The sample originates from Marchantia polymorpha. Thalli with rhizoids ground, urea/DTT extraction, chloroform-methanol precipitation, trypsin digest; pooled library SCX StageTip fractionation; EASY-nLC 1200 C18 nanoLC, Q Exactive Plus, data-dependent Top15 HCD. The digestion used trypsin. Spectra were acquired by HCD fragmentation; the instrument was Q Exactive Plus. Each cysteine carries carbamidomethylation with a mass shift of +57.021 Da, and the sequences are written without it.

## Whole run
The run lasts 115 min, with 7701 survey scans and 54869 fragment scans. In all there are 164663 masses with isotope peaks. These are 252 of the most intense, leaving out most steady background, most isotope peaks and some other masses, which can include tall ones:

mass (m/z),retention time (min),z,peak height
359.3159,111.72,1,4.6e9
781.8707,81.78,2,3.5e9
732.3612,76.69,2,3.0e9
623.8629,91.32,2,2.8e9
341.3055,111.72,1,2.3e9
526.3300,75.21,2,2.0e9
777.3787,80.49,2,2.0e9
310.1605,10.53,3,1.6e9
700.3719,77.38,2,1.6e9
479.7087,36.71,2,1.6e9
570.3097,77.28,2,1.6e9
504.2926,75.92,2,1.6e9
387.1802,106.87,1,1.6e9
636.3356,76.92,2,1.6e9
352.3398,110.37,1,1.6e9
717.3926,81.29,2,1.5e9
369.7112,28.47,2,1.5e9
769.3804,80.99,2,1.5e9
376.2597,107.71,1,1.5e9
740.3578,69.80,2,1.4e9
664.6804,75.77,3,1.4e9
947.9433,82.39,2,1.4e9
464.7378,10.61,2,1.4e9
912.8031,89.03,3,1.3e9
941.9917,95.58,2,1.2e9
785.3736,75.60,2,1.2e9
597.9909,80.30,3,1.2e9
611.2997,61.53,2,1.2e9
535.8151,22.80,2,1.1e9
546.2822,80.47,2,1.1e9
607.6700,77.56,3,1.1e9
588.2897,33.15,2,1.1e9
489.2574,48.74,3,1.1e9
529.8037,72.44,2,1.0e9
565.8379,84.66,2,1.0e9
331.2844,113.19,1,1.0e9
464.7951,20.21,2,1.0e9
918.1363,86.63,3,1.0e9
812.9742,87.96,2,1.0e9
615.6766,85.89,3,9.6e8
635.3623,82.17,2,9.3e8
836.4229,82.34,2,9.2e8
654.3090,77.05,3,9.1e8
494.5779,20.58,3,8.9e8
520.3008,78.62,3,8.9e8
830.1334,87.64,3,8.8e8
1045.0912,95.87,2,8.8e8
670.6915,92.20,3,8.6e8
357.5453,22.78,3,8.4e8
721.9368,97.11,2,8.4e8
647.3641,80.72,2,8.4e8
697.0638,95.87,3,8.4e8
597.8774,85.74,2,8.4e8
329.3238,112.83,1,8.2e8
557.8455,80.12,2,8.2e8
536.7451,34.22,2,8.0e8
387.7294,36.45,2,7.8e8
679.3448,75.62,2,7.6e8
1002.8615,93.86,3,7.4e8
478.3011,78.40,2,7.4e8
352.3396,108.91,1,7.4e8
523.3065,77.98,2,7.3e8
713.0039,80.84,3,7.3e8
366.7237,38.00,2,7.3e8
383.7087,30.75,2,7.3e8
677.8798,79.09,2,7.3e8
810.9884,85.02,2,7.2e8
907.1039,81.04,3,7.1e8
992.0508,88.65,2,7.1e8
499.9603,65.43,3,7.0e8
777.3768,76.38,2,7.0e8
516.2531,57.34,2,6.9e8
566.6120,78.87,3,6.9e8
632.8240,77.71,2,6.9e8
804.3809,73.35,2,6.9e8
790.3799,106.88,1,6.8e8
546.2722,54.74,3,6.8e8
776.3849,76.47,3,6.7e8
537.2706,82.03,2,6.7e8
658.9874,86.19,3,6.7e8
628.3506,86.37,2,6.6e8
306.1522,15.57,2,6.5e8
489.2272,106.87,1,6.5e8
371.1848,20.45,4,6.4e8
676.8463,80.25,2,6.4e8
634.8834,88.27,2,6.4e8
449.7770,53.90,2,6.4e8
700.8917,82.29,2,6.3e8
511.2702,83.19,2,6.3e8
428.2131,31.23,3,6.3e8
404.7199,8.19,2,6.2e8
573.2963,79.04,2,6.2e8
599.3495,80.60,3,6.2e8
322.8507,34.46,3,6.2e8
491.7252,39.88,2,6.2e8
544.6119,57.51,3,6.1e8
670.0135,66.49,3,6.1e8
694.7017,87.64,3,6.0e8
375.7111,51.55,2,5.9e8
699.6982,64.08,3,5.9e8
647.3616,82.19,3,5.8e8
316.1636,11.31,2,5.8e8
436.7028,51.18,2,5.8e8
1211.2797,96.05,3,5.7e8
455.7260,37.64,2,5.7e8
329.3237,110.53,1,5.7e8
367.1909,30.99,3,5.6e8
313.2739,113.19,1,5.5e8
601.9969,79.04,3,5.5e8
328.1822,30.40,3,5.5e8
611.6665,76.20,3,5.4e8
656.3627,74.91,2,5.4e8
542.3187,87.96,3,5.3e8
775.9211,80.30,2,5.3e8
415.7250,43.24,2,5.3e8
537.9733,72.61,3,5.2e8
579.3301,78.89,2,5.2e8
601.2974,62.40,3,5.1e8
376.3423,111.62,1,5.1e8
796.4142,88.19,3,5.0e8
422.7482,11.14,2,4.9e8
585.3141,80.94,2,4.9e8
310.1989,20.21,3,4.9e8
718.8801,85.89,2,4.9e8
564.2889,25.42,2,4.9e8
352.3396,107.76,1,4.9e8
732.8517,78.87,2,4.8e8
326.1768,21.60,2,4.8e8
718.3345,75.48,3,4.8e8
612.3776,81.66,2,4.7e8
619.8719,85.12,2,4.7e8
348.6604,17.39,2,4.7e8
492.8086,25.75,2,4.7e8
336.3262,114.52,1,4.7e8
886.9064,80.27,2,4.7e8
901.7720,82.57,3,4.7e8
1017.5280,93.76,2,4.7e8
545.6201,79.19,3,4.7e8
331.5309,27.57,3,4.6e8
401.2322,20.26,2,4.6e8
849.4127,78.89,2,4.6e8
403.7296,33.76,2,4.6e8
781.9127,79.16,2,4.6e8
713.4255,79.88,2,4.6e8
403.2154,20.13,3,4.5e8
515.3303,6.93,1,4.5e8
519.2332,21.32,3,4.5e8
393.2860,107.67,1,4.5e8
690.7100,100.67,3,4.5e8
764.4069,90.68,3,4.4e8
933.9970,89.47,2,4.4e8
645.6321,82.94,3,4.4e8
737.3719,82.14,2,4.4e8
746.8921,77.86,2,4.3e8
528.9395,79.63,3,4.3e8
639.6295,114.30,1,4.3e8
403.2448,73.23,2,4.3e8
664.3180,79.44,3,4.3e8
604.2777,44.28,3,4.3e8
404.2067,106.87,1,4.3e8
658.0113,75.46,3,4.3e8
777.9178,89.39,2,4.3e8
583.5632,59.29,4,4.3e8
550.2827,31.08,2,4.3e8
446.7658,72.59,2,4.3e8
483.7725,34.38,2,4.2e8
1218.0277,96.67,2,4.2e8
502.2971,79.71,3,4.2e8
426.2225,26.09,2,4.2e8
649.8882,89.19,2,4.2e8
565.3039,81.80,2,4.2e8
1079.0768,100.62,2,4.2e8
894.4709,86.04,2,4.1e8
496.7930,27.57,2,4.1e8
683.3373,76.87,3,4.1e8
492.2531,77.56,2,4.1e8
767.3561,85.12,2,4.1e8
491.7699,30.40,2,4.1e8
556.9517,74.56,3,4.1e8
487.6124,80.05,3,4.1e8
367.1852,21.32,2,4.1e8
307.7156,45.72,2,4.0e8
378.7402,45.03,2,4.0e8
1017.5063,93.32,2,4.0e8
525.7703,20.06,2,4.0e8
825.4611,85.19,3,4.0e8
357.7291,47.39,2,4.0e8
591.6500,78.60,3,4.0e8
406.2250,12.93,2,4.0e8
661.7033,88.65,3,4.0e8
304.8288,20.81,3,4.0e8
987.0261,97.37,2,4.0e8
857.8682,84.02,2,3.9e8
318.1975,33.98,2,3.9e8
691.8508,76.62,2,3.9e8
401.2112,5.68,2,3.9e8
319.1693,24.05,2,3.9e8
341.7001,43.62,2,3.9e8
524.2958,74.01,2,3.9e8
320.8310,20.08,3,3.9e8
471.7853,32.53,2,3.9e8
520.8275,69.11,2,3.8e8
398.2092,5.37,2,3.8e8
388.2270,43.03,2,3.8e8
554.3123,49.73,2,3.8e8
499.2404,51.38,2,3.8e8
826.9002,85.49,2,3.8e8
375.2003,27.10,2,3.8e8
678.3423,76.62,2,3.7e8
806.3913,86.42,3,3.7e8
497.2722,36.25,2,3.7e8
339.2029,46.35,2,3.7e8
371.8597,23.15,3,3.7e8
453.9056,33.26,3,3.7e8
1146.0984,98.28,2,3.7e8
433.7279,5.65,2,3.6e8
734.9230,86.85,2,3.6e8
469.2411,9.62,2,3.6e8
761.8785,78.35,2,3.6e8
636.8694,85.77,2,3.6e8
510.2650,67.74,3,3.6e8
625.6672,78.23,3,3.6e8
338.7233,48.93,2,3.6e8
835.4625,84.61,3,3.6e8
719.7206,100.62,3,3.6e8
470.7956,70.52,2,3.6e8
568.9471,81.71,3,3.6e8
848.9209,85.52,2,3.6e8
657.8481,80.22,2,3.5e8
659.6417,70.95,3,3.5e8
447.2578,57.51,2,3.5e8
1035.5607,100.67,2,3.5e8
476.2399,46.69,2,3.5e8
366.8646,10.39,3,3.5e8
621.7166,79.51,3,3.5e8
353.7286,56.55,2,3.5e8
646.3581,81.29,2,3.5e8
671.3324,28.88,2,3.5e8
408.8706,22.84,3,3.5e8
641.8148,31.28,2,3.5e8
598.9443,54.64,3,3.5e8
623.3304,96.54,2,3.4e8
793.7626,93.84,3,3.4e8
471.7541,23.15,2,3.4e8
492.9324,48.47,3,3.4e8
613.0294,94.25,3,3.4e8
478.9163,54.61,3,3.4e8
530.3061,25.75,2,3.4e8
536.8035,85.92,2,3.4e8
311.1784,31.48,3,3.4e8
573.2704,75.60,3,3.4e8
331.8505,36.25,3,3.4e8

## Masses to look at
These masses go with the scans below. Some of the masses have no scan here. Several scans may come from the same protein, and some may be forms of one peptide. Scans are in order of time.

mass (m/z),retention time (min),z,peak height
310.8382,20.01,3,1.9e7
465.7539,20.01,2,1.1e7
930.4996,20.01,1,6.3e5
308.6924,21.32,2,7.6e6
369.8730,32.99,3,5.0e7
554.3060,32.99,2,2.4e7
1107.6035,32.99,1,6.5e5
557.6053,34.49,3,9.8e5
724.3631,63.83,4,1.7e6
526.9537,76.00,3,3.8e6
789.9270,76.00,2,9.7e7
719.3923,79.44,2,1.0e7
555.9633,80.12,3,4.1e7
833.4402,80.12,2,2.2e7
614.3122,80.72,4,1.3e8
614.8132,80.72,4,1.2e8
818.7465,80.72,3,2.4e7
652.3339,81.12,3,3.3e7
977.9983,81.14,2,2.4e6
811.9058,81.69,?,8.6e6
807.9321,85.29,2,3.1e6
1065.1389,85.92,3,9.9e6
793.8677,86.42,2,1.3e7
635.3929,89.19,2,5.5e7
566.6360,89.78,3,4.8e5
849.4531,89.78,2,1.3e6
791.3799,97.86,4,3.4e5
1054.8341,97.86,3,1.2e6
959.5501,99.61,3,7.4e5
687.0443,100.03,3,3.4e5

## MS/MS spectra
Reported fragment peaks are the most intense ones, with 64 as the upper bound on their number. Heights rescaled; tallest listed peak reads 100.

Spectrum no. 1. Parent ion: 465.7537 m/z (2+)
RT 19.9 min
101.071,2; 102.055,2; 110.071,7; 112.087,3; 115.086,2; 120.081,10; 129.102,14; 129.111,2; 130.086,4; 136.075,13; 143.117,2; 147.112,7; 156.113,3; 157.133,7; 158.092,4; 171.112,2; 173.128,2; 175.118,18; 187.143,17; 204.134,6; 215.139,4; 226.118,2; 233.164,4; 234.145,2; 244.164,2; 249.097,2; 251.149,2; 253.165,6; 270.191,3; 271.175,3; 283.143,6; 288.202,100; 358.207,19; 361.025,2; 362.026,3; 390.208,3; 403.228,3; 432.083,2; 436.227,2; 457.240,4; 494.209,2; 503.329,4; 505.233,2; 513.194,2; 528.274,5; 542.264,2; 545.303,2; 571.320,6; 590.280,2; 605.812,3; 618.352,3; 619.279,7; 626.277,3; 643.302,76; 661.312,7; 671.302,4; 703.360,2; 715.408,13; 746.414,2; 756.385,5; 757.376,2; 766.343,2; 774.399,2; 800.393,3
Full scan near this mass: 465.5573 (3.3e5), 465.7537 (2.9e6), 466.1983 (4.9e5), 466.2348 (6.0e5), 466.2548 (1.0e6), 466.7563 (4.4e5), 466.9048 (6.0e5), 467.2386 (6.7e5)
Peak labels:
175.118,y1
288.202,y2
403.228,y3
661.312,y5
270.191,b2
528.274,b4
643.302,b5
756.385,b6
158.092,y1-NH3
271.175,y2-NH3
800.393,y6-NH3
253.165,b2-NH3
626.277,b5-NH3
457.240,parent-NH3++
102.055,imm E
112.087,imm R-NH3
129.111,imm R
Peptide call: IREEDLR (low)

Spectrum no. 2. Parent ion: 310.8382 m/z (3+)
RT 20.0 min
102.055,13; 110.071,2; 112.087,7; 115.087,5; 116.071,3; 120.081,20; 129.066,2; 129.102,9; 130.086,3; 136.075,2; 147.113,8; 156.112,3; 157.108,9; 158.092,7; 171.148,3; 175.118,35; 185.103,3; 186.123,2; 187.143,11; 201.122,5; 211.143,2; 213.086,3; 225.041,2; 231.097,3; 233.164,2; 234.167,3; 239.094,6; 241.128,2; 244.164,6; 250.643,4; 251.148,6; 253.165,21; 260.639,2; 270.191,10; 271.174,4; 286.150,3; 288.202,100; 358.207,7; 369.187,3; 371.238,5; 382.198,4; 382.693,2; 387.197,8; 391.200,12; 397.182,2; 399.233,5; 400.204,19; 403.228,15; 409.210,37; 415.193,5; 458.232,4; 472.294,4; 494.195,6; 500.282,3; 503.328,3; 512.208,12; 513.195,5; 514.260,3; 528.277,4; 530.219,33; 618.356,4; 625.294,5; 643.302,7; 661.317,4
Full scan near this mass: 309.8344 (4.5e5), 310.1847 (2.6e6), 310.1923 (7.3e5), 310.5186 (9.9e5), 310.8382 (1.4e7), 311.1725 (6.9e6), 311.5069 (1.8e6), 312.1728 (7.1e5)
Peak labels:
175.118,y1
288.202,y2
403.228,y3
661.317,y5
409.210,y6++
270.191,b2
399.233,b3
528.277,b4
643.302,b5
157.108,y1-H2O
158.092,y1-NH3
271.174,y2-NH3
514.260,y4-H2O
400.204,y6-H2O++
253.165,b2-NH3
625.294,b5-H2O
371.238,a3
500.282,a4
286.150,internal-RE
397.182,internal-REE-H2O
415.193,internal-REE
530.219,internal-REED
102.055,imm E
112.087,imm R-NH3
Peptide call: IREEDLR (high)

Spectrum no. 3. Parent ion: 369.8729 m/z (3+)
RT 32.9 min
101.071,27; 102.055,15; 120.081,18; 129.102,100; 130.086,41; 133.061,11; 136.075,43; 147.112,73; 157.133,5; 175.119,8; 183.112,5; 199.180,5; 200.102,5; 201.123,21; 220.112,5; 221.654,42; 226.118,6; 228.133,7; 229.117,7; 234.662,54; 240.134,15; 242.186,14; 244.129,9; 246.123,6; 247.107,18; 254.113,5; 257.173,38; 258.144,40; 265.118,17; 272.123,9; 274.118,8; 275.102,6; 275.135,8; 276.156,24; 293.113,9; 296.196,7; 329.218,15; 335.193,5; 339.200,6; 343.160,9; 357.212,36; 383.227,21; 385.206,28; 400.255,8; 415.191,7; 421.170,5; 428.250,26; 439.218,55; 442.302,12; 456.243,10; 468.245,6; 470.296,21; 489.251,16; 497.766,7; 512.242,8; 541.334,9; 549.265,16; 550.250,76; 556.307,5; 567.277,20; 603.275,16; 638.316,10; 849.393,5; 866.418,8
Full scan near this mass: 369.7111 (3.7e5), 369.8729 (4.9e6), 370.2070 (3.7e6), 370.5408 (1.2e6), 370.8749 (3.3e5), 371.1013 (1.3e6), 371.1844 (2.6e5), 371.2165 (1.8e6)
Peak labels:
147.112,y1
276.156,y2
439.218,y3
220.112,y3++
567.277,y4
638.316,y5
866.418,y7
497.766,y8++
242.186,b2
357.212,b3
470.296,b4
541.334,b5
129.102,y1-H2O
130.086,y1-NH3
258.144,y2-H2O
549.265,y4-H2O
550.250,y4-NH3
275.135,y4-H2O++
849.393,y7-NH3
489.251,y8-NH3++
339.200,b3-H2O
329.218,a3
442.302,a4
200.102,internal-AQ
201.123,internal-DI-CO
229.117,internal-DI
244.129,internal-KD
265.118,internal-YE-CO
275.102,internal-YE-H2O
293.113,internal-YE
421.170,internal-QYE
428.250,internal-KDIA
101.071,imm Q
102.055,imm E
136.075,imm Y
Peptide call: LKDIAQYEK (very high)
Source protein: Probable N-acetyl-gamma-glutamyl-phosphate reductase, chloroplastic (Mp_1g08140, A0AAF6AMU5)

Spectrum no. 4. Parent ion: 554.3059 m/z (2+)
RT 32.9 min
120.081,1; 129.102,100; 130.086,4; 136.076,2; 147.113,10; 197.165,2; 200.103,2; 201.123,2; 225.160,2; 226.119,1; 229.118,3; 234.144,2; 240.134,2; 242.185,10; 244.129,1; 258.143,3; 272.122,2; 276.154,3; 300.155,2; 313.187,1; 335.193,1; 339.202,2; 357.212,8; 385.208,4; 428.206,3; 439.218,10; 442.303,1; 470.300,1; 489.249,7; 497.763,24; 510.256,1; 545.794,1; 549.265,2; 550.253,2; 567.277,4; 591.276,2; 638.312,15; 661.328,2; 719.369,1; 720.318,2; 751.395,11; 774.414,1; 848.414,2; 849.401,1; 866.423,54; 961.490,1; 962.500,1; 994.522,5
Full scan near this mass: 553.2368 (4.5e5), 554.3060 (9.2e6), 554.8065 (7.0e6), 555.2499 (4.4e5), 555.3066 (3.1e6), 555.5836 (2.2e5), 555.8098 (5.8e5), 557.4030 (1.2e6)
The same neutral mass as scan 3, in a different charge state and at about the same time. Recurring here: scan 3's b4, y1, y2, y3, y4, y5, y7 and y8++.
Peak labels:
147.113,y1
276.154,y2
439.218,y3
567.277,y4
638.312,y5
751.395,y6
866.423,y7
994.522,y8
497.763,y8++
242.185,b2
357.212,b3
470.300,b4
961.490,b8
129.102,y1-H2O
130.086,y1-NH3
258.143,y2-H2O
549.265,y4-H2O
550.253,y4-NH3
848.414,y7-H2O
849.401,y7-NH3
489.249,y8-NH3++
225.160,b2-NH3
339.202,b3-H2O
442.303,a4
545.794,parent-NH3++
200.103,internal-AQ
201.123,internal-DI-CO
229.118,internal-DI
244.129,internal-KD
300.155,internal-DIA
313.187,internal-IAQ
136.076,imm Y
Peptide call: LKDIAQYEK (very high)
Source protein: Probable N-acetyl-gamma-glutamyl-phosphate reductase, chloroplastic (Mp_1g08140, A0AAF6AMU5)

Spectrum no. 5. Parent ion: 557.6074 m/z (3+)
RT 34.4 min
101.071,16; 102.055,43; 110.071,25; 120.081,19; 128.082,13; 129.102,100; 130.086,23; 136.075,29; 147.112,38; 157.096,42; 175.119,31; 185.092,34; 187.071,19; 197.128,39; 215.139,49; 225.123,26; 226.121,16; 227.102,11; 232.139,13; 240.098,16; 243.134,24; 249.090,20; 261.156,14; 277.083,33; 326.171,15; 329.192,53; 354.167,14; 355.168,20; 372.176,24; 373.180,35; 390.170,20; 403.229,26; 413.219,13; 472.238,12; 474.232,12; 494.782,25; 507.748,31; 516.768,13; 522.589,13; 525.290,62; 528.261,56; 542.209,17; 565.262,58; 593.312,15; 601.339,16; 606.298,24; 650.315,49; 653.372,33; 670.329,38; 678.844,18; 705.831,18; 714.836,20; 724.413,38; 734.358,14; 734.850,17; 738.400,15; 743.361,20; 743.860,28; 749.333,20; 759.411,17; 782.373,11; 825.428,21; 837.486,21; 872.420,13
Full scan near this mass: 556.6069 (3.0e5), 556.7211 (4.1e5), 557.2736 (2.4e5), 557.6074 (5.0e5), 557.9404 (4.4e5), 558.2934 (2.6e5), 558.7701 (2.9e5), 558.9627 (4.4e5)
Peak labels:
175.119,y1
528.261,y4
872.420,y7
472.238,y8++
507.748,y9++
565.262,y10++
650.315,y12++
714.836,y13++
243.134,b2
372.176,b3
705.831,y13-H2O++
225.123,b2-H2O
354.167,b3-H2O
102.055,a1
215.139,a2
110.071,imm H
Peptide call: ELEGLDAASEKEHSR (high)
Source protein: BAG domain-containing protein (AXG93_2153s1040, A0A176WH34)

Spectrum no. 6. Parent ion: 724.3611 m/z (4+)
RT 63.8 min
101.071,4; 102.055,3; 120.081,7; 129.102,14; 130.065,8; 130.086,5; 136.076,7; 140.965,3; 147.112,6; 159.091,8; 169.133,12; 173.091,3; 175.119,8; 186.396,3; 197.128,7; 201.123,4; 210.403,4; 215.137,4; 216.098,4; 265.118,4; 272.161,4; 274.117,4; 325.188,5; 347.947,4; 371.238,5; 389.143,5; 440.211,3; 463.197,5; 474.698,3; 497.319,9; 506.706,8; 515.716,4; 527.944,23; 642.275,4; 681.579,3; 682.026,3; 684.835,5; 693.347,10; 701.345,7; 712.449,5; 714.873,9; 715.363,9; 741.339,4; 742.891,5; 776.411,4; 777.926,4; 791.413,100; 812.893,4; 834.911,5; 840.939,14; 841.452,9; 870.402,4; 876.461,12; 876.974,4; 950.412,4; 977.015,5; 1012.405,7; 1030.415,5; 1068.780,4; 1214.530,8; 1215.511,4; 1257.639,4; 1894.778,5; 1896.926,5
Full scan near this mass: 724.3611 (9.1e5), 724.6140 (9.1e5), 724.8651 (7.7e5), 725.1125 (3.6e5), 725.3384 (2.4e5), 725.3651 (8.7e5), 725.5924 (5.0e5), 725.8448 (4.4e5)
Peak labels:
147.112,y1
497.319,y4
712.449,y6
1257.639,y11
693.347,y12++
742.891,y13++
791.413,y14++
527.944,y14+++
840.939,y15++
876.461,y16++
274.117,b2
389.143,b3
1030.415,b10
1214.530,b12
129.102,y1-H2O
130.086,y1-NH3
684.835,y12-NH3++
1012.405,b10-H2O
169.133,internal-VP-CO
197.128,internal-VP
201.123,internal-SL
216.098,internal-QS
272.161,internal-SLA
325.188,internal-PVQ
440.211,internal-PVQD
101.071,imm Q
102.055,imm E
159.091,imm W
Peptide call: WSDPGNGTQSLAVPVQDSDVESKPRPK (high)
Source protein: Uncharacterized protein (Mp_6g02820, A0AAF6BMW8)

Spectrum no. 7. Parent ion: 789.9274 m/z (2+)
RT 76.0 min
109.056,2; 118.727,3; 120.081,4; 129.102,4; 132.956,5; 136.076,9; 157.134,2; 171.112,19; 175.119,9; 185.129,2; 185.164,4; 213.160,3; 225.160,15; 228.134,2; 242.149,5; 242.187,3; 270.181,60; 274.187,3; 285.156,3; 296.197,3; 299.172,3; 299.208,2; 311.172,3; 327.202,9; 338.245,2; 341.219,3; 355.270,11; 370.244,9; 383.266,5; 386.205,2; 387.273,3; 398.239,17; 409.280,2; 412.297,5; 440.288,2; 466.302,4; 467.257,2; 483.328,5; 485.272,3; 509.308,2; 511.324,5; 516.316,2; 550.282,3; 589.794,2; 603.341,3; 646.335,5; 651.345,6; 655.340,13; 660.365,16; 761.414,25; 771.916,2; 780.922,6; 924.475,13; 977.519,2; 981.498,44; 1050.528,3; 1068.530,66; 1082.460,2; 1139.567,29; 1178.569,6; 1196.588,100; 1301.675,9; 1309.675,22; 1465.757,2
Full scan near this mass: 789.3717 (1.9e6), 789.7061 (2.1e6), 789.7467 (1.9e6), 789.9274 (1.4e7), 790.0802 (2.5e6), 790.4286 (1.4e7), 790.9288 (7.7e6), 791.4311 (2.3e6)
Peak labels:
175.119,y1
274.187,y2
387.273,y3
516.316,y4
603.341,y5
660.365,y6
761.414,y7
924.475,y8
981.498,y9
1068.530,y10
1139.567,y11
1196.588,y12
1309.675,y13
655.340,y13++
1465.757,y15
171.112,b2
270.181,b3
383.266,b4
440.288,b5
511.324,b6
370.244,y3-NH3
1050.528,y10-H2O
1178.569,y12-H2O
589.794,y12-H2O++
646.335,y13-H2O++
242.187,a3
355.270,a4
483.328,a6
780.922,parent-H2O++
185.164,internal-VL-CO
213.160,internal-VL
242.149,internal-LGA
327.202,internal-GVLG
341.219,internal-VLGA
136.076,imm Y
Peptide call: IGVLGASGYTGSEIVR (very high)
Source protein: Probable N-acetyl-gamma-glutamyl-phosphate reductase, chloroplastic (Mp_1g08140, A0AAF6AMU5)

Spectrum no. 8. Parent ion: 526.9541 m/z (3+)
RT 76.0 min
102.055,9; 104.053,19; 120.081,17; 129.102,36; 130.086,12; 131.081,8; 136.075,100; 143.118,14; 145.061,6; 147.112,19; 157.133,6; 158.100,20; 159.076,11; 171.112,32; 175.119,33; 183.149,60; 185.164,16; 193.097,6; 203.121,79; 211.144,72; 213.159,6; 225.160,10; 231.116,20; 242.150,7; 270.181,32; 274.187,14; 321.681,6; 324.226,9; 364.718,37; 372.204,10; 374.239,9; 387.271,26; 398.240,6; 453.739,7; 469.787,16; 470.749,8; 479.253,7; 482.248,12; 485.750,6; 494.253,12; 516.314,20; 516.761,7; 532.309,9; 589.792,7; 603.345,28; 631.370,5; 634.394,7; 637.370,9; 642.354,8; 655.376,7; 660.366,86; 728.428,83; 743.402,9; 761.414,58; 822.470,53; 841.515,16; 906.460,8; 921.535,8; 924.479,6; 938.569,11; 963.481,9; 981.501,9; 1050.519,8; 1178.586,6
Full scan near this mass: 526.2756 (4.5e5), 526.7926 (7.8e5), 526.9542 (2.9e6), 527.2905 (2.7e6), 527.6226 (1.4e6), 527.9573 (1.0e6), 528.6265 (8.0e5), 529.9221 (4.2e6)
Same neutral mass as scan 7, in a different charge state and at about the same time. The peaks in common include that scan's y2, y3, y4, y5, y6, y7, y8 and y9.
Peak labels:
175.119,y1
274.187,y2
387.271,y3
516.314,y4
603.345,y5
660.366,y6
761.414,y7
924.479,y8
981.501,y9
171.112,b2
270.181,b3
655.376,b8
642.354,y6-H2O
321.681,y6-H2O++
743.402,y7-H2O
372.204,y7-H2O++
906.460,y8-H2O
453.739,y8-H2O++
963.481,y9-H2O
482.248,y9-H2O++
1050.519,y10-H2O
1178.586,y12-H2O
589.792,y12-H2O++
637.370,b8-H2O
143.118,a2
131.081,internal-AS-CO
145.061,internal-SG
159.076,internal-AS
185.164,internal-VL-CO
213.159,internal-VL
242.150,internal-LGA
102.055,imm E
136.075,imm Y
Peptide call: IGVLGASGYTGSEIVR (very high)
Source protein: Probable N-acetyl-gamma-glutamyl-phosphate reductase, chloroplastic (Mp_1g08140, A0AAF6AMU5)
Likely also present: IPLPVSLANK [z=2] - y1 147.112, b2 211.144, b3 324.226, y5 532.309, y7 728.428, y8 841.515, y9 938.569

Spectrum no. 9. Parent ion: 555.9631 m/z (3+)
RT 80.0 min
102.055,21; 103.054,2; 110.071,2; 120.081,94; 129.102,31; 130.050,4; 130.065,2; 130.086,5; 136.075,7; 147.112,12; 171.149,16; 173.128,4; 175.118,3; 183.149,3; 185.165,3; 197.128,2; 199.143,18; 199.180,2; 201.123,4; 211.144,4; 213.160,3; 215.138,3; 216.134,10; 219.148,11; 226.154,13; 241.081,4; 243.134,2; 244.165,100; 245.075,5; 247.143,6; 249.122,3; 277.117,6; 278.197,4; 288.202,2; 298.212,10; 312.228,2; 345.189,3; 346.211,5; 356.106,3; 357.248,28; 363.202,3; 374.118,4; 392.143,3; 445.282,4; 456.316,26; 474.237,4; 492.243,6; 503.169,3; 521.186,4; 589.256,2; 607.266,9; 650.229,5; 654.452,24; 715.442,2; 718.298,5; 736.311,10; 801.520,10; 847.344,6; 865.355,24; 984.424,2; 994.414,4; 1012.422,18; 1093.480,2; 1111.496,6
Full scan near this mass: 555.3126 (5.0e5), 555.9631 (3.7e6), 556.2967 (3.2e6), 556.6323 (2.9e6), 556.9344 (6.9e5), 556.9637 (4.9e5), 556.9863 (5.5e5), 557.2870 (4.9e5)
Peak labels:
147.112,y1
244.165,y2
357.248,y3
456.316,y4
278.197,y5++
654.452,y6
801.520,y7
216.134,b2
363.202,b3
492.243,b4
607.266,b5
736.311,b6
865.355,b7
1012.422,b8
1111.496,b9
129.102,y1-H2O
130.086,y1-NH3
226.154,y2-H2O
345.189,b3-H2O
474.237,b4-H2O
589.256,b5-H2O
718.298,b6-H2O
847.344,b7-H2O
994.414,b8-H2O
1093.480,b9-H2O
984.424,a8
171.149,internal-VV-CO
183.149,internal-LP-CO
185.165,internal-VL-CO
199.143,internal-VV
211.144,internal-LP
213.160,internal-VL
219.148,internal-FV-CO
245.075,internal-ED
247.143,internal-FV
249.122,internal-FE-CO
277.117,internal-FE
298.212,internal-VVV
312.228,internal-VVL
346.211,internal-FVV
356.106,internal-EDE-H2O
374.118,internal-EDE
392.143,internal-FED
445.282,internal-FVVV
521.186,internal-FEDE
102.055,imm E
120.081,imm F
Peptide call: SKFEDEEFVVVLPK (very high)
Source protein: Probable N-acetyl-gamma-glutamyl-phosphate reductase, chloroplastic (Mp_1g08140, A0AAF6AMU5)

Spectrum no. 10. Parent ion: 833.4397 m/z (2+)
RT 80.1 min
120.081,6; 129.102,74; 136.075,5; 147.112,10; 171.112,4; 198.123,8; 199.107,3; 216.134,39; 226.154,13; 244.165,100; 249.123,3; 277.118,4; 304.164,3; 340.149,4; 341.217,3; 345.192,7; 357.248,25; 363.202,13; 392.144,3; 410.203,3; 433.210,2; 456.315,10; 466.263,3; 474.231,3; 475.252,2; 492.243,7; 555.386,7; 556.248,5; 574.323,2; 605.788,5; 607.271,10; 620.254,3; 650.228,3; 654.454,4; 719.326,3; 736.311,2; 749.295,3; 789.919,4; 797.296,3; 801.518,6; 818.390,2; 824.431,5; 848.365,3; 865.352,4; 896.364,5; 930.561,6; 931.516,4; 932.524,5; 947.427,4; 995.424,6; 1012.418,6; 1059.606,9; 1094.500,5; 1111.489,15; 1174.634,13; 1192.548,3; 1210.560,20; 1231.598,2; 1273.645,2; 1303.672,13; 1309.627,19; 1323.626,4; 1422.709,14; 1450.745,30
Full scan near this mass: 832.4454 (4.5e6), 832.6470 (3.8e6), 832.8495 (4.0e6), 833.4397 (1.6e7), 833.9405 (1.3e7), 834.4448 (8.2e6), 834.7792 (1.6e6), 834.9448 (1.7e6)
The same neutral mass as scan 9, at another charge and at about the same time. Recurring here: scan 9's b8, b9, y1, y2, y3, y4, y6 and y7.
Peak labels:
147.112,y1
244.165,y2
357.248,y3
456.315,y4
555.386,y5
654.454,y6
801.518,y7
930.561,y8
1059.606,y9
1174.634,y10
1303.672,y11
1450.745,y12
789.919,y13++
216.134,b2
363.202,b3
492.243,b4
607.271,b5
736.311,b6
865.352,b7
1012.418,b8
1111.489,b9
556.248,b9++
1210.560,b10
605.788,b10++
1309.627,b11
1422.709,b12
129.102,y1-H2O
226.154,y2-H2O
198.123,b2-H2O
199.107,b2-NH3
345.192,b3-H2O
474.231,b4-H2O
1192.548,b10-H2O
824.431,parent-H2O++
249.123,internal-FE-CO
277.118,internal-FE
392.144,internal-FED
475.252,internal-EFVV
120.081,imm F
Peptide call: SKFEDEEFVVVLPK (very high)
Source protein: Probable N-acetyl-gamma-glutamyl-phosphate reductase, chloroplastic (Mp_1g08140, A0AAF6AMU5)

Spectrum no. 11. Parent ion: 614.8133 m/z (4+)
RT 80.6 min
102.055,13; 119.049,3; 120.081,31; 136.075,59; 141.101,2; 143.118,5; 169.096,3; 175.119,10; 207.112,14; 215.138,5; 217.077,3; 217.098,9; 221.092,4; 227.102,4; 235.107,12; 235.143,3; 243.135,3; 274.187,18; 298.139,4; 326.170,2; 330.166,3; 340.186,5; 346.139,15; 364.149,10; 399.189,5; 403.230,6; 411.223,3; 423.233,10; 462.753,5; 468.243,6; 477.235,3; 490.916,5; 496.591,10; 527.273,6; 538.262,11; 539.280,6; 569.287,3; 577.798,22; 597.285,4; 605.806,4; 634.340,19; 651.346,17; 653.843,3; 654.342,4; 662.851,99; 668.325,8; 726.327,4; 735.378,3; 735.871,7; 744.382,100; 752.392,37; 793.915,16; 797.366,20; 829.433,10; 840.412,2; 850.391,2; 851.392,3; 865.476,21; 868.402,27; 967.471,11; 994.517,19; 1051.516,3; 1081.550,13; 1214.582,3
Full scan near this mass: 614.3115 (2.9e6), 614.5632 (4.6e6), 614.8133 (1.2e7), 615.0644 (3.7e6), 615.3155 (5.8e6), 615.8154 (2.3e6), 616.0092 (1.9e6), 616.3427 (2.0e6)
Peak labels:
175.119,y1
274.187,y2
403.230,y3
462.753,y7++
527.273,y8++
577.798,y9++
634.340,y10++
423.233,y10+++
662.851,y11++
744.382,y12++
496.591,y12+++
793.915,y13++
829.433,y14++
169.096,b2
298.139,b3
411.223,b4
539.280,b5
668.325,b6
797.366,b7
868.402,b8
967.471,b9
569.287,y9-NH3++
653.843,y11-H2O++
654.342,y11-NH3++
735.378,y12-H2O++
735.871,y12-NH3++
850.391,b8-H2O
141.101,a2
840.412,a8
215.138,internal-LT
221.092,internal-YG
227.102,internal-PE
243.135,internal-EL
340.186,internal-PEL
468.243,internal-PELQ
597.285,internal-PELQE
726.327,internal-PELQEE
102.055,imm E
136.075,imm Y
851.392,b8-H2O 13C
Peptide call: APELQEEAVYGLTELHRDEVR picked at isotope +2 (very high)
Source protein: Probable N-acetyl-gamma-glutamyl-phosphate reductase, chloroplastic (Mp_1g08140, A0AAF6AMU5)

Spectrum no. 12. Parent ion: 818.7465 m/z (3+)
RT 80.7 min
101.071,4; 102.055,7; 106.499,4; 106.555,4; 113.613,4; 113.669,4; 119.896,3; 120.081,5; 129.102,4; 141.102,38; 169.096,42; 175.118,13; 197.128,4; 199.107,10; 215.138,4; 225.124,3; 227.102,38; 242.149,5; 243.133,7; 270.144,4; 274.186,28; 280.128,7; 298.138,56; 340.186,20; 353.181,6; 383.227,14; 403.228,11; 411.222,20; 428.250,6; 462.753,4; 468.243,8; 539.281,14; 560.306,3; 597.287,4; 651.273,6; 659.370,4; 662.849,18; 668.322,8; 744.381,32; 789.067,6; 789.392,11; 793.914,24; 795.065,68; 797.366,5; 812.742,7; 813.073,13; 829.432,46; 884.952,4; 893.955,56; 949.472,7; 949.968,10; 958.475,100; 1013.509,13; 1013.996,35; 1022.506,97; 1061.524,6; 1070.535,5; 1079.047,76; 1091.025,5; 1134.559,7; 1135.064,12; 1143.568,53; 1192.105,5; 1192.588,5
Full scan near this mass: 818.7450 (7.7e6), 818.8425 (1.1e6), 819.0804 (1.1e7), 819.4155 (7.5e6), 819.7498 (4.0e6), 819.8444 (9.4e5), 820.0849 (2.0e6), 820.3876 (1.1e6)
Peak labels:
175.118,y1
274.186,y2
403.228,y3
462.753,y7++
662.849,y11++
744.381,y12++
793.914,y13++
829.432,y14++
893.955,y15++
958.475,y16++
1022.506,y17++
1079.047,y18++
1143.568,y19++
795.065,y20+++
169.096,b2
298.138,b3
411.222,b4
539.281,b5
668.322,b6
797.366,b7
1091.025,b19++
884.952,y15-H2O++
949.968,y16-NH3++
1013.996,y17-NH3++
1070.535,y18-NH3++
1134.559,y19-H2O++
1135.064,y19-NH3++
280.128,b3-H2O
141.102,a2
270.144,a3
383.227,a4
812.742,parent-H2O+++
813.073,parent-NH3+++
197.128,internal-LT-H2O
199.107,internal-PE-CO
215.138,internal-LT
225.124,internal-EL-H2O
227.102,internal-PE
242.149,internal-LQ
243.133,internal-EL
340.186,internal-PEL
468.243,internal-PELQ
597.287,internal-PELQE
101.071,imm Q
102.055,imm E
Peptide call: APELQEEAVYGLTELHRDEVR (very high)
Source protein: Probable N-acetyl-gamma-glutamyl-phosphate reductase, chloroplastic (Mp_1g08140, A0AAF6AMU5)

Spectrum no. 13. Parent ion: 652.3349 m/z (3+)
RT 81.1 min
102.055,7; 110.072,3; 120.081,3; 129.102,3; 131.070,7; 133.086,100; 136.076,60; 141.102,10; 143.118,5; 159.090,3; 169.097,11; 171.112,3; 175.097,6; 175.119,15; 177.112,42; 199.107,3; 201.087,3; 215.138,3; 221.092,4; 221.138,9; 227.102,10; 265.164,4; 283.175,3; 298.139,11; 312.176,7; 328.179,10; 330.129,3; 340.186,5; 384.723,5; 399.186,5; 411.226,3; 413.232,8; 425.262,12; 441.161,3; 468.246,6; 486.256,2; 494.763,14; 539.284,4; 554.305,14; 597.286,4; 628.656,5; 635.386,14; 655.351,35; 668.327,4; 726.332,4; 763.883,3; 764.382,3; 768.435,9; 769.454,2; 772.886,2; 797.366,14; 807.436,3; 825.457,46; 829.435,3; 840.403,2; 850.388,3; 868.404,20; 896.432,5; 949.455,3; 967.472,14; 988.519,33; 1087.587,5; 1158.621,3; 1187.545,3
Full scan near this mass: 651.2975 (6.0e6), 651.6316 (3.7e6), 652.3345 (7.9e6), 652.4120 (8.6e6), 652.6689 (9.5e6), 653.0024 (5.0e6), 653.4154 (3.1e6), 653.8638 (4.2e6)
Relative to scan 12, the neutral mass is about 499.23 Da lighter. The peaks in common include scan 12's b2, b3, b4, b5, b6, b7 and y1. Moved by the same mass, divided by the ion's charge: scan 12's y11++ to 413.232 (y7++ here), y12++ to 494.763 (y8++ here), y17++ to 772.886 (y13++ here), y18++ to 829.435 (y14++ here), y20+++ to 628.656 (y16+++ here).
Peak labels:
175.119,y1
312.176,y2
425.262,y3
554.305,y4
655.351,y5
328.179,y5++
768.435,y6
384.723,y6++
825.457,y7
413.232,y7++
988.519,y8
494.763,y8++
1087.587,y9
1158.621,y10
772.886,y13++
829.435,y14++
628.656,y16+++
169.097,b2
298.139,b3
411.226,b4
539.284,b5
668.327,b6
797.366,b7
868.404,b8
967.472,b9
1187.545,b11
763.883,y13-H2O++
764.382,y13-NH3++
850.388,b8-H2O
949.455,b9-H2O
141.102,a2
840.403,a8
143.118,internal-AV-CO
171.112,internal-AV
199.107,internal-PE-CO
201.087,internal-EA
215.138,internal-LT
221.092,internal-YG
227.102,internal-PE
330.129,internal-EEA
340.186,internal-PEL
468.246,internal-PELQ
597.286,internal-PELQE
726.332,internal-PELQEE
102.055,imm E
110.072,imm H
136.076,imm Y
Peptide call: APELQEEAVYGLTELHR (very high)
Source protein: Probable N-acetyl-gamma-glutamyl-phosphate reductase, chloroplastic (Mp_1g08140, A0AAF6AMU5)

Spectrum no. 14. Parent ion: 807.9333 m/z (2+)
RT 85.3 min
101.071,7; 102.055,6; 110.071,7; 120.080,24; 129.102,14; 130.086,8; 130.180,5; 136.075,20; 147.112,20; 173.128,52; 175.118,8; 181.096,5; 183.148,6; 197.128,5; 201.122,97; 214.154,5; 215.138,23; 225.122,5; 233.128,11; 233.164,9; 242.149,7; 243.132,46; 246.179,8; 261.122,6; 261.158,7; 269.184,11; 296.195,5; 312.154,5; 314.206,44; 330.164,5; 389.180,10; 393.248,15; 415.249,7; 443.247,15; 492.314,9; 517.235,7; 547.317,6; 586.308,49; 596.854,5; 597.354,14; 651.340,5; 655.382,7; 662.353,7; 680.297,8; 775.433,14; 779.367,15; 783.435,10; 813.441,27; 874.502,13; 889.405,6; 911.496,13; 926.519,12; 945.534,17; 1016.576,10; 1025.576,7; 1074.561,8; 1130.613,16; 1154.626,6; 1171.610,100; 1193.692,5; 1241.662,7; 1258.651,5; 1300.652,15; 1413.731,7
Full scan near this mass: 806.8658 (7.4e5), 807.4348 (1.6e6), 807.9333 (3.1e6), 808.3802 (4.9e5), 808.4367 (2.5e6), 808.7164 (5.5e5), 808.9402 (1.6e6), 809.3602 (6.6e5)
Peak labels:
147.112,y1
246.179,y2
393.248,y3
492.314,y4
655.382,y5
783.435,y6
911.496,y7
1074.561,y8
1171.610,y9
586.308,y9++
1300.652,y10
1413.731,y11
201.122,b2
314.206,b3
443.247,b4
129.102,y1-H2O
130.086,y1-NH3
296.195,b3-H2O
173.128,a2
215.138,internal-LE-CO
225.122,internal-LE-H2O
233.128,internal-PY-CO
243.132,internal-LE
261.122,internal-PY
389.180,internal-PYQ
517.235,internal-PYQQ
680.297,internal-PYQQY
779.367,internal-PYQQYV
101.071,imm Q
102.055,imm E
120.080,imm F
136.075,imm Y
Peptide call: SLLEPYQQYVFVK picked at isotope +1 (very high)
Source protein: Uncharacterized protein (Mp_6g02820, A0AAF6BMW8)

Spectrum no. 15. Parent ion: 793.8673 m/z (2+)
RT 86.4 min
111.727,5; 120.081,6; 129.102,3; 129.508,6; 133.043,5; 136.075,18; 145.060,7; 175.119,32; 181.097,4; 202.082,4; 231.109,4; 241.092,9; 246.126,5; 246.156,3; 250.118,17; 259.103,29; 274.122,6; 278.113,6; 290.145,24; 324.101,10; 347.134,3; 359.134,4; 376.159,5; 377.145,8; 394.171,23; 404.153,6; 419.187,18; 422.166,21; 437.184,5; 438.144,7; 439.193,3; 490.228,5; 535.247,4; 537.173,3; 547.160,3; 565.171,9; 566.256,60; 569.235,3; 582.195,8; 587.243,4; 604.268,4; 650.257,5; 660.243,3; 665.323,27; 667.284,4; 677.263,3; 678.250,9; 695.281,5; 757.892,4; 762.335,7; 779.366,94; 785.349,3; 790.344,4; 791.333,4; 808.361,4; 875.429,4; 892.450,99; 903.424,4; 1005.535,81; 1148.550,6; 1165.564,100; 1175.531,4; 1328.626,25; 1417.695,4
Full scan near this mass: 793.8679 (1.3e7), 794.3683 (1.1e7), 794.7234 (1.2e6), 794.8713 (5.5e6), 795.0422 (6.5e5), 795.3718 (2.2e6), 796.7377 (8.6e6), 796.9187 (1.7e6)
Peak labels:
175.119,y1
290.145,y2
419.187,y3
566.256,y4
665.323,y5
779.366,y6
892.450,y7
1005.535,y8
1165.564,y9
1328.626,y10
145.060,b2
259.103,b3
422.166,b4
582.195,b5
695.281,b6
808.361,b7
762.335,y6-NH3
875.429,y7-NH3
241.092,b3-H2O
404.153,b4-H2O
565.171,b5-NH3
677.263,b6-H2O
678.250,b6-NH3
791.333,b7-NH3
231.109,a3
394.171,a4
667.284,a6
785.349,parent-NH3++
202.082,internal-SN
246.126,internal-CL-CO
250.118,internal-NY-CO
274.122,internal-CL
278.113,internal-NY
324.101,internal-YC
437.184,internal-YCL
438.144,internal-NYC
490.228,internal-NVFE
120.081,imm F
133.043,imm C(cam)
136.075,imm Y
Peptide call: GSNYCLLNVFEDR (very high)
Source protein: Probable N-acetyl-gamma-glutamyl-phosphate reductase, chloroplastic (Mp_1g08140, A0AAF6AMU5)

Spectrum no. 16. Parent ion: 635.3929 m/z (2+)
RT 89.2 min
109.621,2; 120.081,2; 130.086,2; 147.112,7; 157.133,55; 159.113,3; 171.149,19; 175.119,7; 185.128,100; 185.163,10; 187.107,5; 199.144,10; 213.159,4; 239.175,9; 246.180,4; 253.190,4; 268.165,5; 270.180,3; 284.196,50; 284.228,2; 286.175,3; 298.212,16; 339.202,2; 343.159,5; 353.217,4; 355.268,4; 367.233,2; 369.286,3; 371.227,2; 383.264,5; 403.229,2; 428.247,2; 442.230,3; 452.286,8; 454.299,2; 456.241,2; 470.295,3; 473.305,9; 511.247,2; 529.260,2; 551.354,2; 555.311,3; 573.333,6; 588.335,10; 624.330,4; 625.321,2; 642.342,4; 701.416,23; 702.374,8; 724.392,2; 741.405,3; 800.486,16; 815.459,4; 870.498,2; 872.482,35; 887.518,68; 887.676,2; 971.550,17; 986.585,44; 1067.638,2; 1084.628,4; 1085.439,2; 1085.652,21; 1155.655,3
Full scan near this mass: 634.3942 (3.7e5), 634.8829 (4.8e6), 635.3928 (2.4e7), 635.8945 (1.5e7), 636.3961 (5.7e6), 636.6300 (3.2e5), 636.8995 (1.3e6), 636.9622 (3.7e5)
Peak labels:
147.112,y1
246.180,y2
473.305,y4
588.335,y5
701.416,y6
800.486,y7
887.518,y8
986.585,y9
1085.652,y10
185.128,b2
284.196,b3
383.264,b4
470.295,b5
130.086,y1-NH3
870.498,y8-NH3
1067.638,y10-H2O
452.286,b5-H2O
551.354,b6-H2O
157.133,a2
355.268,a4
159.113,internal-VS-CO
171.149,internal-VV-CO
185.163,internal-IV-CO
187.107,internal-VS
199.144,internal-VV
213.159,internal-IV
268.165,internal-VVS-H2O
286.175,internal-VVS
343.159,internal-IDN
442.230,internal-VIDN
456.241,internal-IDNL
Peptide call: AIVVSVIDNLVK (very high)
Source protein: Probable N-acetyl-gamma-glutamyl-phosphate reductase, chloroplastic (Mp_1g08140, A0AAF6AMU5)
Likely also present: IALVGLEAVIDR [z=2] - y1 175.119, b3 298.212, y3 403.229, b5 454.299, y5 573.333, y6 702.374, y7 815.459, y8 872.482, y9 971.550, y10 1084.628

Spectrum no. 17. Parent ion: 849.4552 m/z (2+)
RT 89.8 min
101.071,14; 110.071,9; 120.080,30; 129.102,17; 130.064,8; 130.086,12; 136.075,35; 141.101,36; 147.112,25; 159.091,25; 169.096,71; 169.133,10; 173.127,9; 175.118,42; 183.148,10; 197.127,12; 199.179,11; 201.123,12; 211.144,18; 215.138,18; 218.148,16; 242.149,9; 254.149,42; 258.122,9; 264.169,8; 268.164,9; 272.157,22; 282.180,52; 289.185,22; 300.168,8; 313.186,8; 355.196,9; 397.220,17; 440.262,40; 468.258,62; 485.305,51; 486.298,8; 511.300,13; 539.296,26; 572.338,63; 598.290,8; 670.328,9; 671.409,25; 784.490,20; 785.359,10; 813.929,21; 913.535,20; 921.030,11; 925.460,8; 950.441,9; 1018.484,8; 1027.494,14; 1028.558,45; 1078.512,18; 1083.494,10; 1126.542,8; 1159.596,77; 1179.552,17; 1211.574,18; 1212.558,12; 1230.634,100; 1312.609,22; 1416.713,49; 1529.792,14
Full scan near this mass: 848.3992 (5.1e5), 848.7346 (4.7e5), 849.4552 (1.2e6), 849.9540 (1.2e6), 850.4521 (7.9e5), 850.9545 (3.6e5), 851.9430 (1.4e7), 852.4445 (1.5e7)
Peak labels:
147.112,y1
218.148,y2
289.185,y3
485.305,y5
572.338,y6
671.409,y7
784.490,y8
913.535,y9
1028.558,y10
1159.596,y11
1230.634,y12
1416.713,y13
1529.792,y14
813.929,y15++
169.096,b2
282.180,b3
468.258,b4
539.296,b5
670.328,b6
785.359,b7
1027.494,b9
129.102,y1-H2O
130.086,y1-NH3
201.123,y2-NH3
272.157,y3-NH3
264.169,b3-H2O
141.101,a2
440.262,a4
511.300,a5
169.133,internal-PV-CO
183.148,internal-PL-CO
197.127,internal-PV
211.144,internal-PL
242.149,internal-VAA
258.122,internal-WA
268.164,internal-PVA
300.168,internal-LW
355.196,internal-SPVA
397.220,internal-PLW
159.091,imm W
Peptide call: APLWAMDELVSPVAAK (high)
Source protein: Uncharacterized protein (Mp_6g02820, A0AAF6BMW8)

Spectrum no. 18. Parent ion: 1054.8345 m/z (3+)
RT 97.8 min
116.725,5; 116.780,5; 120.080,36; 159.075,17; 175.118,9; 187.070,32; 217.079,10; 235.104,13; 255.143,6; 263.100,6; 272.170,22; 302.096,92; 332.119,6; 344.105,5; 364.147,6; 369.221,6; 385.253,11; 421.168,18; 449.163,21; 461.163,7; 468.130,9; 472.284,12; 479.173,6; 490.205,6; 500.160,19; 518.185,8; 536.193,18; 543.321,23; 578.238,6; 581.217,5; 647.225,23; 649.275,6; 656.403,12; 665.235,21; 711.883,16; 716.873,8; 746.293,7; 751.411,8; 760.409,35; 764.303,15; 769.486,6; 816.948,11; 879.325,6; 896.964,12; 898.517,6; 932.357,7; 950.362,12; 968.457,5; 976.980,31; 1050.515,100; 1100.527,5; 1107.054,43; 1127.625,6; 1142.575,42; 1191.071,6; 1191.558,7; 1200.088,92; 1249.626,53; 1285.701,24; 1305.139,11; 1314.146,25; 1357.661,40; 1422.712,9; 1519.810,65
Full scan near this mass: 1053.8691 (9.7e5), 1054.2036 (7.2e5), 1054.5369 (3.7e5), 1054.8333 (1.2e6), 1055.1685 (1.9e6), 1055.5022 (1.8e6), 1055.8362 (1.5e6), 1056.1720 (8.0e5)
Peak labels:
175.118,y1
272.170,y2
385.253,y3
472.284,y4
543.321,y5
656.403,y6
769.486,y7
1127.625,y10
1285.701,y12
711.883,y13++
1519.810,y14
760.409,y14++
816.948,y15++
896.964,y16++
976.980,y17++
1050.515,y18++
1107.054,y19++
1142.575,y20++
1200.088,y21++
1249.626,y22++
1314.146,y23++
1357.661,y24++
187.070,b2
302.096,b3
449.163,b4
536.193,b5
665.235,b6
764.303,b7
879.325,b8
950.362,b9
255.143,y2-NH3
751.411,y14-H2O++
968.457,y17-NH3++
1191.071,y21-H2O++
1305.139,y23-H2O++
518.185,b5-H2O
647.225,b6-H2O
746.293,b7-H2O
932.357,b9-H2O
159.075,a2
421.168,a4
217.079,internal-SE
235.104,internal-FS
263.100,internal-DF
364.147,internal-FSE
468.130,internal-FCC
479.173,internal-DFSE
581.217,internal-IFCC
120.080,imm F
Peptide call: DADFSEVDAIFCCLPHGTTQEIIASLPR (very high)
Source protein: Probable N-acetyl-gamma-glutamyl-phosphate reductase, chloroplastic (Mp_1g08140, A0AAF6AMU5)

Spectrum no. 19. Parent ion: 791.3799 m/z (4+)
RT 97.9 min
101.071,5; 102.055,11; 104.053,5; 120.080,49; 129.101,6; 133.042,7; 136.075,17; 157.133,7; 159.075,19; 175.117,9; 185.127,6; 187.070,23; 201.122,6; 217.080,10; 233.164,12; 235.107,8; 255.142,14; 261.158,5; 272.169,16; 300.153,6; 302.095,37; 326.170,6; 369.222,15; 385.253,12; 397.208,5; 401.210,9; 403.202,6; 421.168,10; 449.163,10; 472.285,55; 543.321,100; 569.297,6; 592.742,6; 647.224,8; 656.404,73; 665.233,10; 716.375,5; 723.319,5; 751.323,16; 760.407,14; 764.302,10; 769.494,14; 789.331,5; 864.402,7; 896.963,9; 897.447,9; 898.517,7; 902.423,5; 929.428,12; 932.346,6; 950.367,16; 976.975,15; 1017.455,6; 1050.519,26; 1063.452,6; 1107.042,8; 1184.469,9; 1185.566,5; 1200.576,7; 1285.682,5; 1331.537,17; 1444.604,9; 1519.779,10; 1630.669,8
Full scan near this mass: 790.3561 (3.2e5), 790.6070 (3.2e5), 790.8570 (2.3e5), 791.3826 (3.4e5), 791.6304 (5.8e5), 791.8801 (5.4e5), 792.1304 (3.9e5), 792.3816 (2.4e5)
The same neutral mass as scan 18, in a different charge state and at about the same time. Shared peaks include that scan's y5, y6, y7, y14++, y16++, y17++, y18++ and y19++.
Peak labels:
175.117,y1
272.169,y2
385.253,y3
472.285,y4
543.321,y5
656.404,y6
769.494,y7
760.407,y14++
896.963,y16++
976.975,y17++
1050.519,y18++
1107.042,y19++
187.070,b2
302.095,b3
449.163,b4
665.233,b6
764.302,b7
950.367,b9
1063.452,b10
255.142,y2-NH3
647.224,b6-H2O
932.346,b9-H2O
159.075,a2
421.168,a4
157.133,internal-AI-CO
185.127,internal-AI
201.122,internal-SL
217.080,internal-SE
233.164,internal-IF-CO
235.107,internal-FS
261.158,internal-IF
300.153,internal-DAI
101.071,imm Q
102.055,imm E
120.080,imm F
133.042,imm C(cam)
Peptide call: DADFSEVDAIFCCLPHGTTQEIIASLPR (very high)
Source protein: Probable N-acetyl-gamma-glutamyl-phosphate reductase, chloroplastic (Mp_1g08140, A0AAF6AMU5)

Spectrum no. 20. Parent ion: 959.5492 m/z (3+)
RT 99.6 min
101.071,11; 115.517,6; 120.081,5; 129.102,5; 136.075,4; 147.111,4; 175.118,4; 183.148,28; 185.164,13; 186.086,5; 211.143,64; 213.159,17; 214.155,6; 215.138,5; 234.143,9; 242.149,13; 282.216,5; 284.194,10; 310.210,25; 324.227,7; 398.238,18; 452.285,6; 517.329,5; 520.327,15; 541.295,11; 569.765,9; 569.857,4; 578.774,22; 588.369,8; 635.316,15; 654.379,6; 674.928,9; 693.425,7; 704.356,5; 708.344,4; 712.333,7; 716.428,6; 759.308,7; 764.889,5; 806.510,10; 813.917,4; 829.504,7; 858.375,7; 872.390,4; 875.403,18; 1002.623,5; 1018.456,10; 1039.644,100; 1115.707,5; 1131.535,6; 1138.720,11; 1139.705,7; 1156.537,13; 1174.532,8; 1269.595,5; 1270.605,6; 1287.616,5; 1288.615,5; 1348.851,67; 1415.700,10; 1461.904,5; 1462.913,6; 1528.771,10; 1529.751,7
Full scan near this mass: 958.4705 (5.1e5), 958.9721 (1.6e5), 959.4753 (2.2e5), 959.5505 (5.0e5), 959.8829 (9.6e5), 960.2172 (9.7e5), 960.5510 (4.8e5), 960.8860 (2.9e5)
Peak labels:
147.111,y1
234.143,y2
517.329,y5
588.369,y6
716.428,y7
829.504,y8
1039.644,y10
520.327,y10++
1138.720,y11
569.857,y11++
1348.851,y13
674.928,y13++
1461.904,y14
213.159,b2
284.194,b3
398.238,b4
712.333,b7
875.403,b8
1174.532,b11
1287.616,b12
1415.700,b13
1528.771,b14
129.102,y1-H2O
858.375,b8-NH3
1156.537,b11-H2O
1270.605,b12-NH3
185.164,a2
183.148,internal-LP-CO
186.086,internal-AN
211.143,internal-LP
214.155,internal-IQ-CO
215.138,internal-TI
242.149,internal-IQ
310.210,internal-PLV
324.227,internal-LPL
452.285,internal-IQLP
541.295,internal-PTTIQ
654.379,internal-PTTIQL
101.071,imm Q
136.075,imm Y
1288.615,b12 13C
1462.913,y14 13C
Peptide call: LVANPGCYPTTIQLPLVPLLQAGLISK (very high)
Source protein: Probable N-acetyl-gamma-glutamyl-phosphate reductase, chloroplastic (Mp_1g08140, A0AAF6AMU5)

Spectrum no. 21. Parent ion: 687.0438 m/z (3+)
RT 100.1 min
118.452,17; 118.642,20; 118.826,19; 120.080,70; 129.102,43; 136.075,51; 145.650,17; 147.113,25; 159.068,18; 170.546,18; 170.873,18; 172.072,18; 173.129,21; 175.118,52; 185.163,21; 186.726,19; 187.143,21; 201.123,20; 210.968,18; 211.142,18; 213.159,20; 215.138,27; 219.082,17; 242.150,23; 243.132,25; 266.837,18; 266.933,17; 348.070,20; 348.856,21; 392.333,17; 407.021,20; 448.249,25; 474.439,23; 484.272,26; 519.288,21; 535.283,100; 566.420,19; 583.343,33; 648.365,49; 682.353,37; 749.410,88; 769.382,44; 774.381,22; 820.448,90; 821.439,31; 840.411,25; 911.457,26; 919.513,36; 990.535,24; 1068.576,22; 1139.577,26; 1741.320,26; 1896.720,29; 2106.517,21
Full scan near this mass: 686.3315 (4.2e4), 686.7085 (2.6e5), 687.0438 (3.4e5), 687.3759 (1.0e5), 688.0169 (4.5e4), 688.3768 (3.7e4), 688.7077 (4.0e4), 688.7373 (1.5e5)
Peak labels:
175.118,y1
448.249,y4
535.283,y5
648.365,y6
749.410,y7
820.448,y8
919.513,y9
243.132,b2
484.272,b4
583.343,b5
1139.577,b11
215.138,a2
242.150,internal-AAV
Peptide call: LEQLVGDLEAAVATISSSVR picked at isotope +1 (very high)
Source protein: Uncharacterized protein (Mp_6g02820, A0AAF6BMW8)

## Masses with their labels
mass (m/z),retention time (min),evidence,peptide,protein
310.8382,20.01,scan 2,IREEDLR,-
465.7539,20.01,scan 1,IREEDLR (uncertain),-
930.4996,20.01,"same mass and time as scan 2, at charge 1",IREEDLR,-
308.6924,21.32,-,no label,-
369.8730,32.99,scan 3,LKDIAQYEK,"Probable N-acetyl-gamma-glutamyl-phosphate reductase, chloroplastic (A0AAF6AMU5)"
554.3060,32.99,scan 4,LKDIAQYEK,"Probable N-acetyl-gamma-glutamyl-phosphate reductase, chloroplastic (A0AAF6AMU5)"
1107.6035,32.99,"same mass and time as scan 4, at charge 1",LKDIAQYEK,"Probable N-acetyl-gamma-glutamyl-phosphate reductase, chloroplastic (A0AAF6AMU5)"
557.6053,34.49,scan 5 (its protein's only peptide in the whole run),ELEGLDAASEKEHSR,BAG domain-containing protein (A0A176WH34) (rests on one peptide)
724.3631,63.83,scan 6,WSDPGNGTQSLAVPVQDSDVESKPRPK,Uncharacterized protein (A0AAF6BMW8)
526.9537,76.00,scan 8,IGVLGASGYTGSEIVR,"Probable N-acetyl-gamma-glutamyl-phosphate reductase, chloroplastic (A0AAF6AMU5)"
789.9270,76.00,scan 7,IGVLGASGYTGSEIVR,"Probable N-acetyl-gamma-glutamyl-phosphate reductase, chloroplastic (A0AAF6AMU5)"
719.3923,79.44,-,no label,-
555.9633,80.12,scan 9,SKFEDEEFVVVLPK,"Probable N-acetyl-gamma-glutamyl-phosphate reductase, chloroplastic (A0AAF6AMU5)"
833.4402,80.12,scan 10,SKFEDEEFVVVLPK,"Probable N-acetyl-gamma-glutamyl-phosphate reductase, chloroplastic (A0AAF6AMU5)"
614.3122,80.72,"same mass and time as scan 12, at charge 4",APELQEEAVYGLTELHRDEVR,"Probable N-acetyl-gamma-glutamyl-phosphate reductase, chloroplastic (A0AAF6AMU5)"
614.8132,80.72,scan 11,APELQEEAVYGLTELHRDEVR picked at isotope +2,"Probable N-acetyl-gamma-glutamyl-phosphate reductase, chloroplastic (A0AAF6AMU5)"
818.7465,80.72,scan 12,APELQEEAVYGLTELHRDEVR,"Probable N-acetyl-gamma-glutamyl-phosphate reductase, chloroplastic (A0AAF6AMU5)"
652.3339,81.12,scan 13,APELQEEAVYGLTELHR,"Probable N-acetyl-gamma-glutamyl-phosphate reductase, chloroplastic (A0AAF6AMU5)"
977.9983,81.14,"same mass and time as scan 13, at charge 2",APELQEEAVYGLTELHR,"Probable N-acetyl-gamma-glutamyl-phosphate reductase, chloroplastic (A0AAF6AMU5)"
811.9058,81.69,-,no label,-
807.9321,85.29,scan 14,SLLEPYQQYVFVK picked at isotope +1,Uncharacterized protein (A0AAF6BMW8)
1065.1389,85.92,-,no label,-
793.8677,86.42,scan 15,GSNYCLLNVFEDR,"Probable N-acetyl-gamma-glutamyl-phosphate reductase, chloroplastic (A0AAF6AMU5)"
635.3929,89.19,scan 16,AIVVSVIDNLVK,"Probable N-acetyl-gamma-glutamyl-phosphate reductase, chloroplastic (A0AAF6AMU5)"
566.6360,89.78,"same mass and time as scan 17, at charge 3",APLWAMDELVSPVAAK,Uncharacterized protein (A0AAF6BMW8)
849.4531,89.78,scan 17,APLWAMDELVSPVAAK,Uncharacterized protein (A0AAF6BMW8)
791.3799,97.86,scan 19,DADFSEVDAIFCCLPHGTTQEIIASLPR,"Probable N-acetyl-gamma-glutamyl-phosphate reductase, chloroplastic (A0AAF6AMU5)"
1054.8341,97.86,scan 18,DADFSEVDAIFCCLPHGTTQEIIASLPR,"Probable N-acetyl-gamma-glutamyl-phosphate reductase, chloroplastic (A0AAF6AMU5)"
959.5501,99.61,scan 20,LVANPGCYPTTIQLPLVPLLQAGLISK,"Probable N-acetyl-gamma-glutamyl-phosphate reductase, chloroplastic (A0AAF6AMU5)"
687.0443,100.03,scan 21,LEQLVGDLEAAVATISSSVR picked at isotope +1,Uncharacterized protein (A0AAF6BMW8)

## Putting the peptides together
- Scans 3, 4, 7, 8, 9, 10, 11, 12, 13, 15, 16, 18, 19 and 20: 9 peptides of Probable N-acetyl-gamma-glutamyl-phosphate reductase, chloroplastic (Mp_1g08140, A0AAF6AMU5). These scans cover residues 73-88, 131-158, 171-179, 187-207, 211-237, 332-345, 356-368 and 373-384 of its 413 residues.
- Scans 6, 14, 17 and 21: 4 peptides of Uncharacterized protein (Mp_6g02820, A0AAF6BMW8). These scans cover residues 191-210, 357-372, 599-611 and 734-760 of its 931 residues.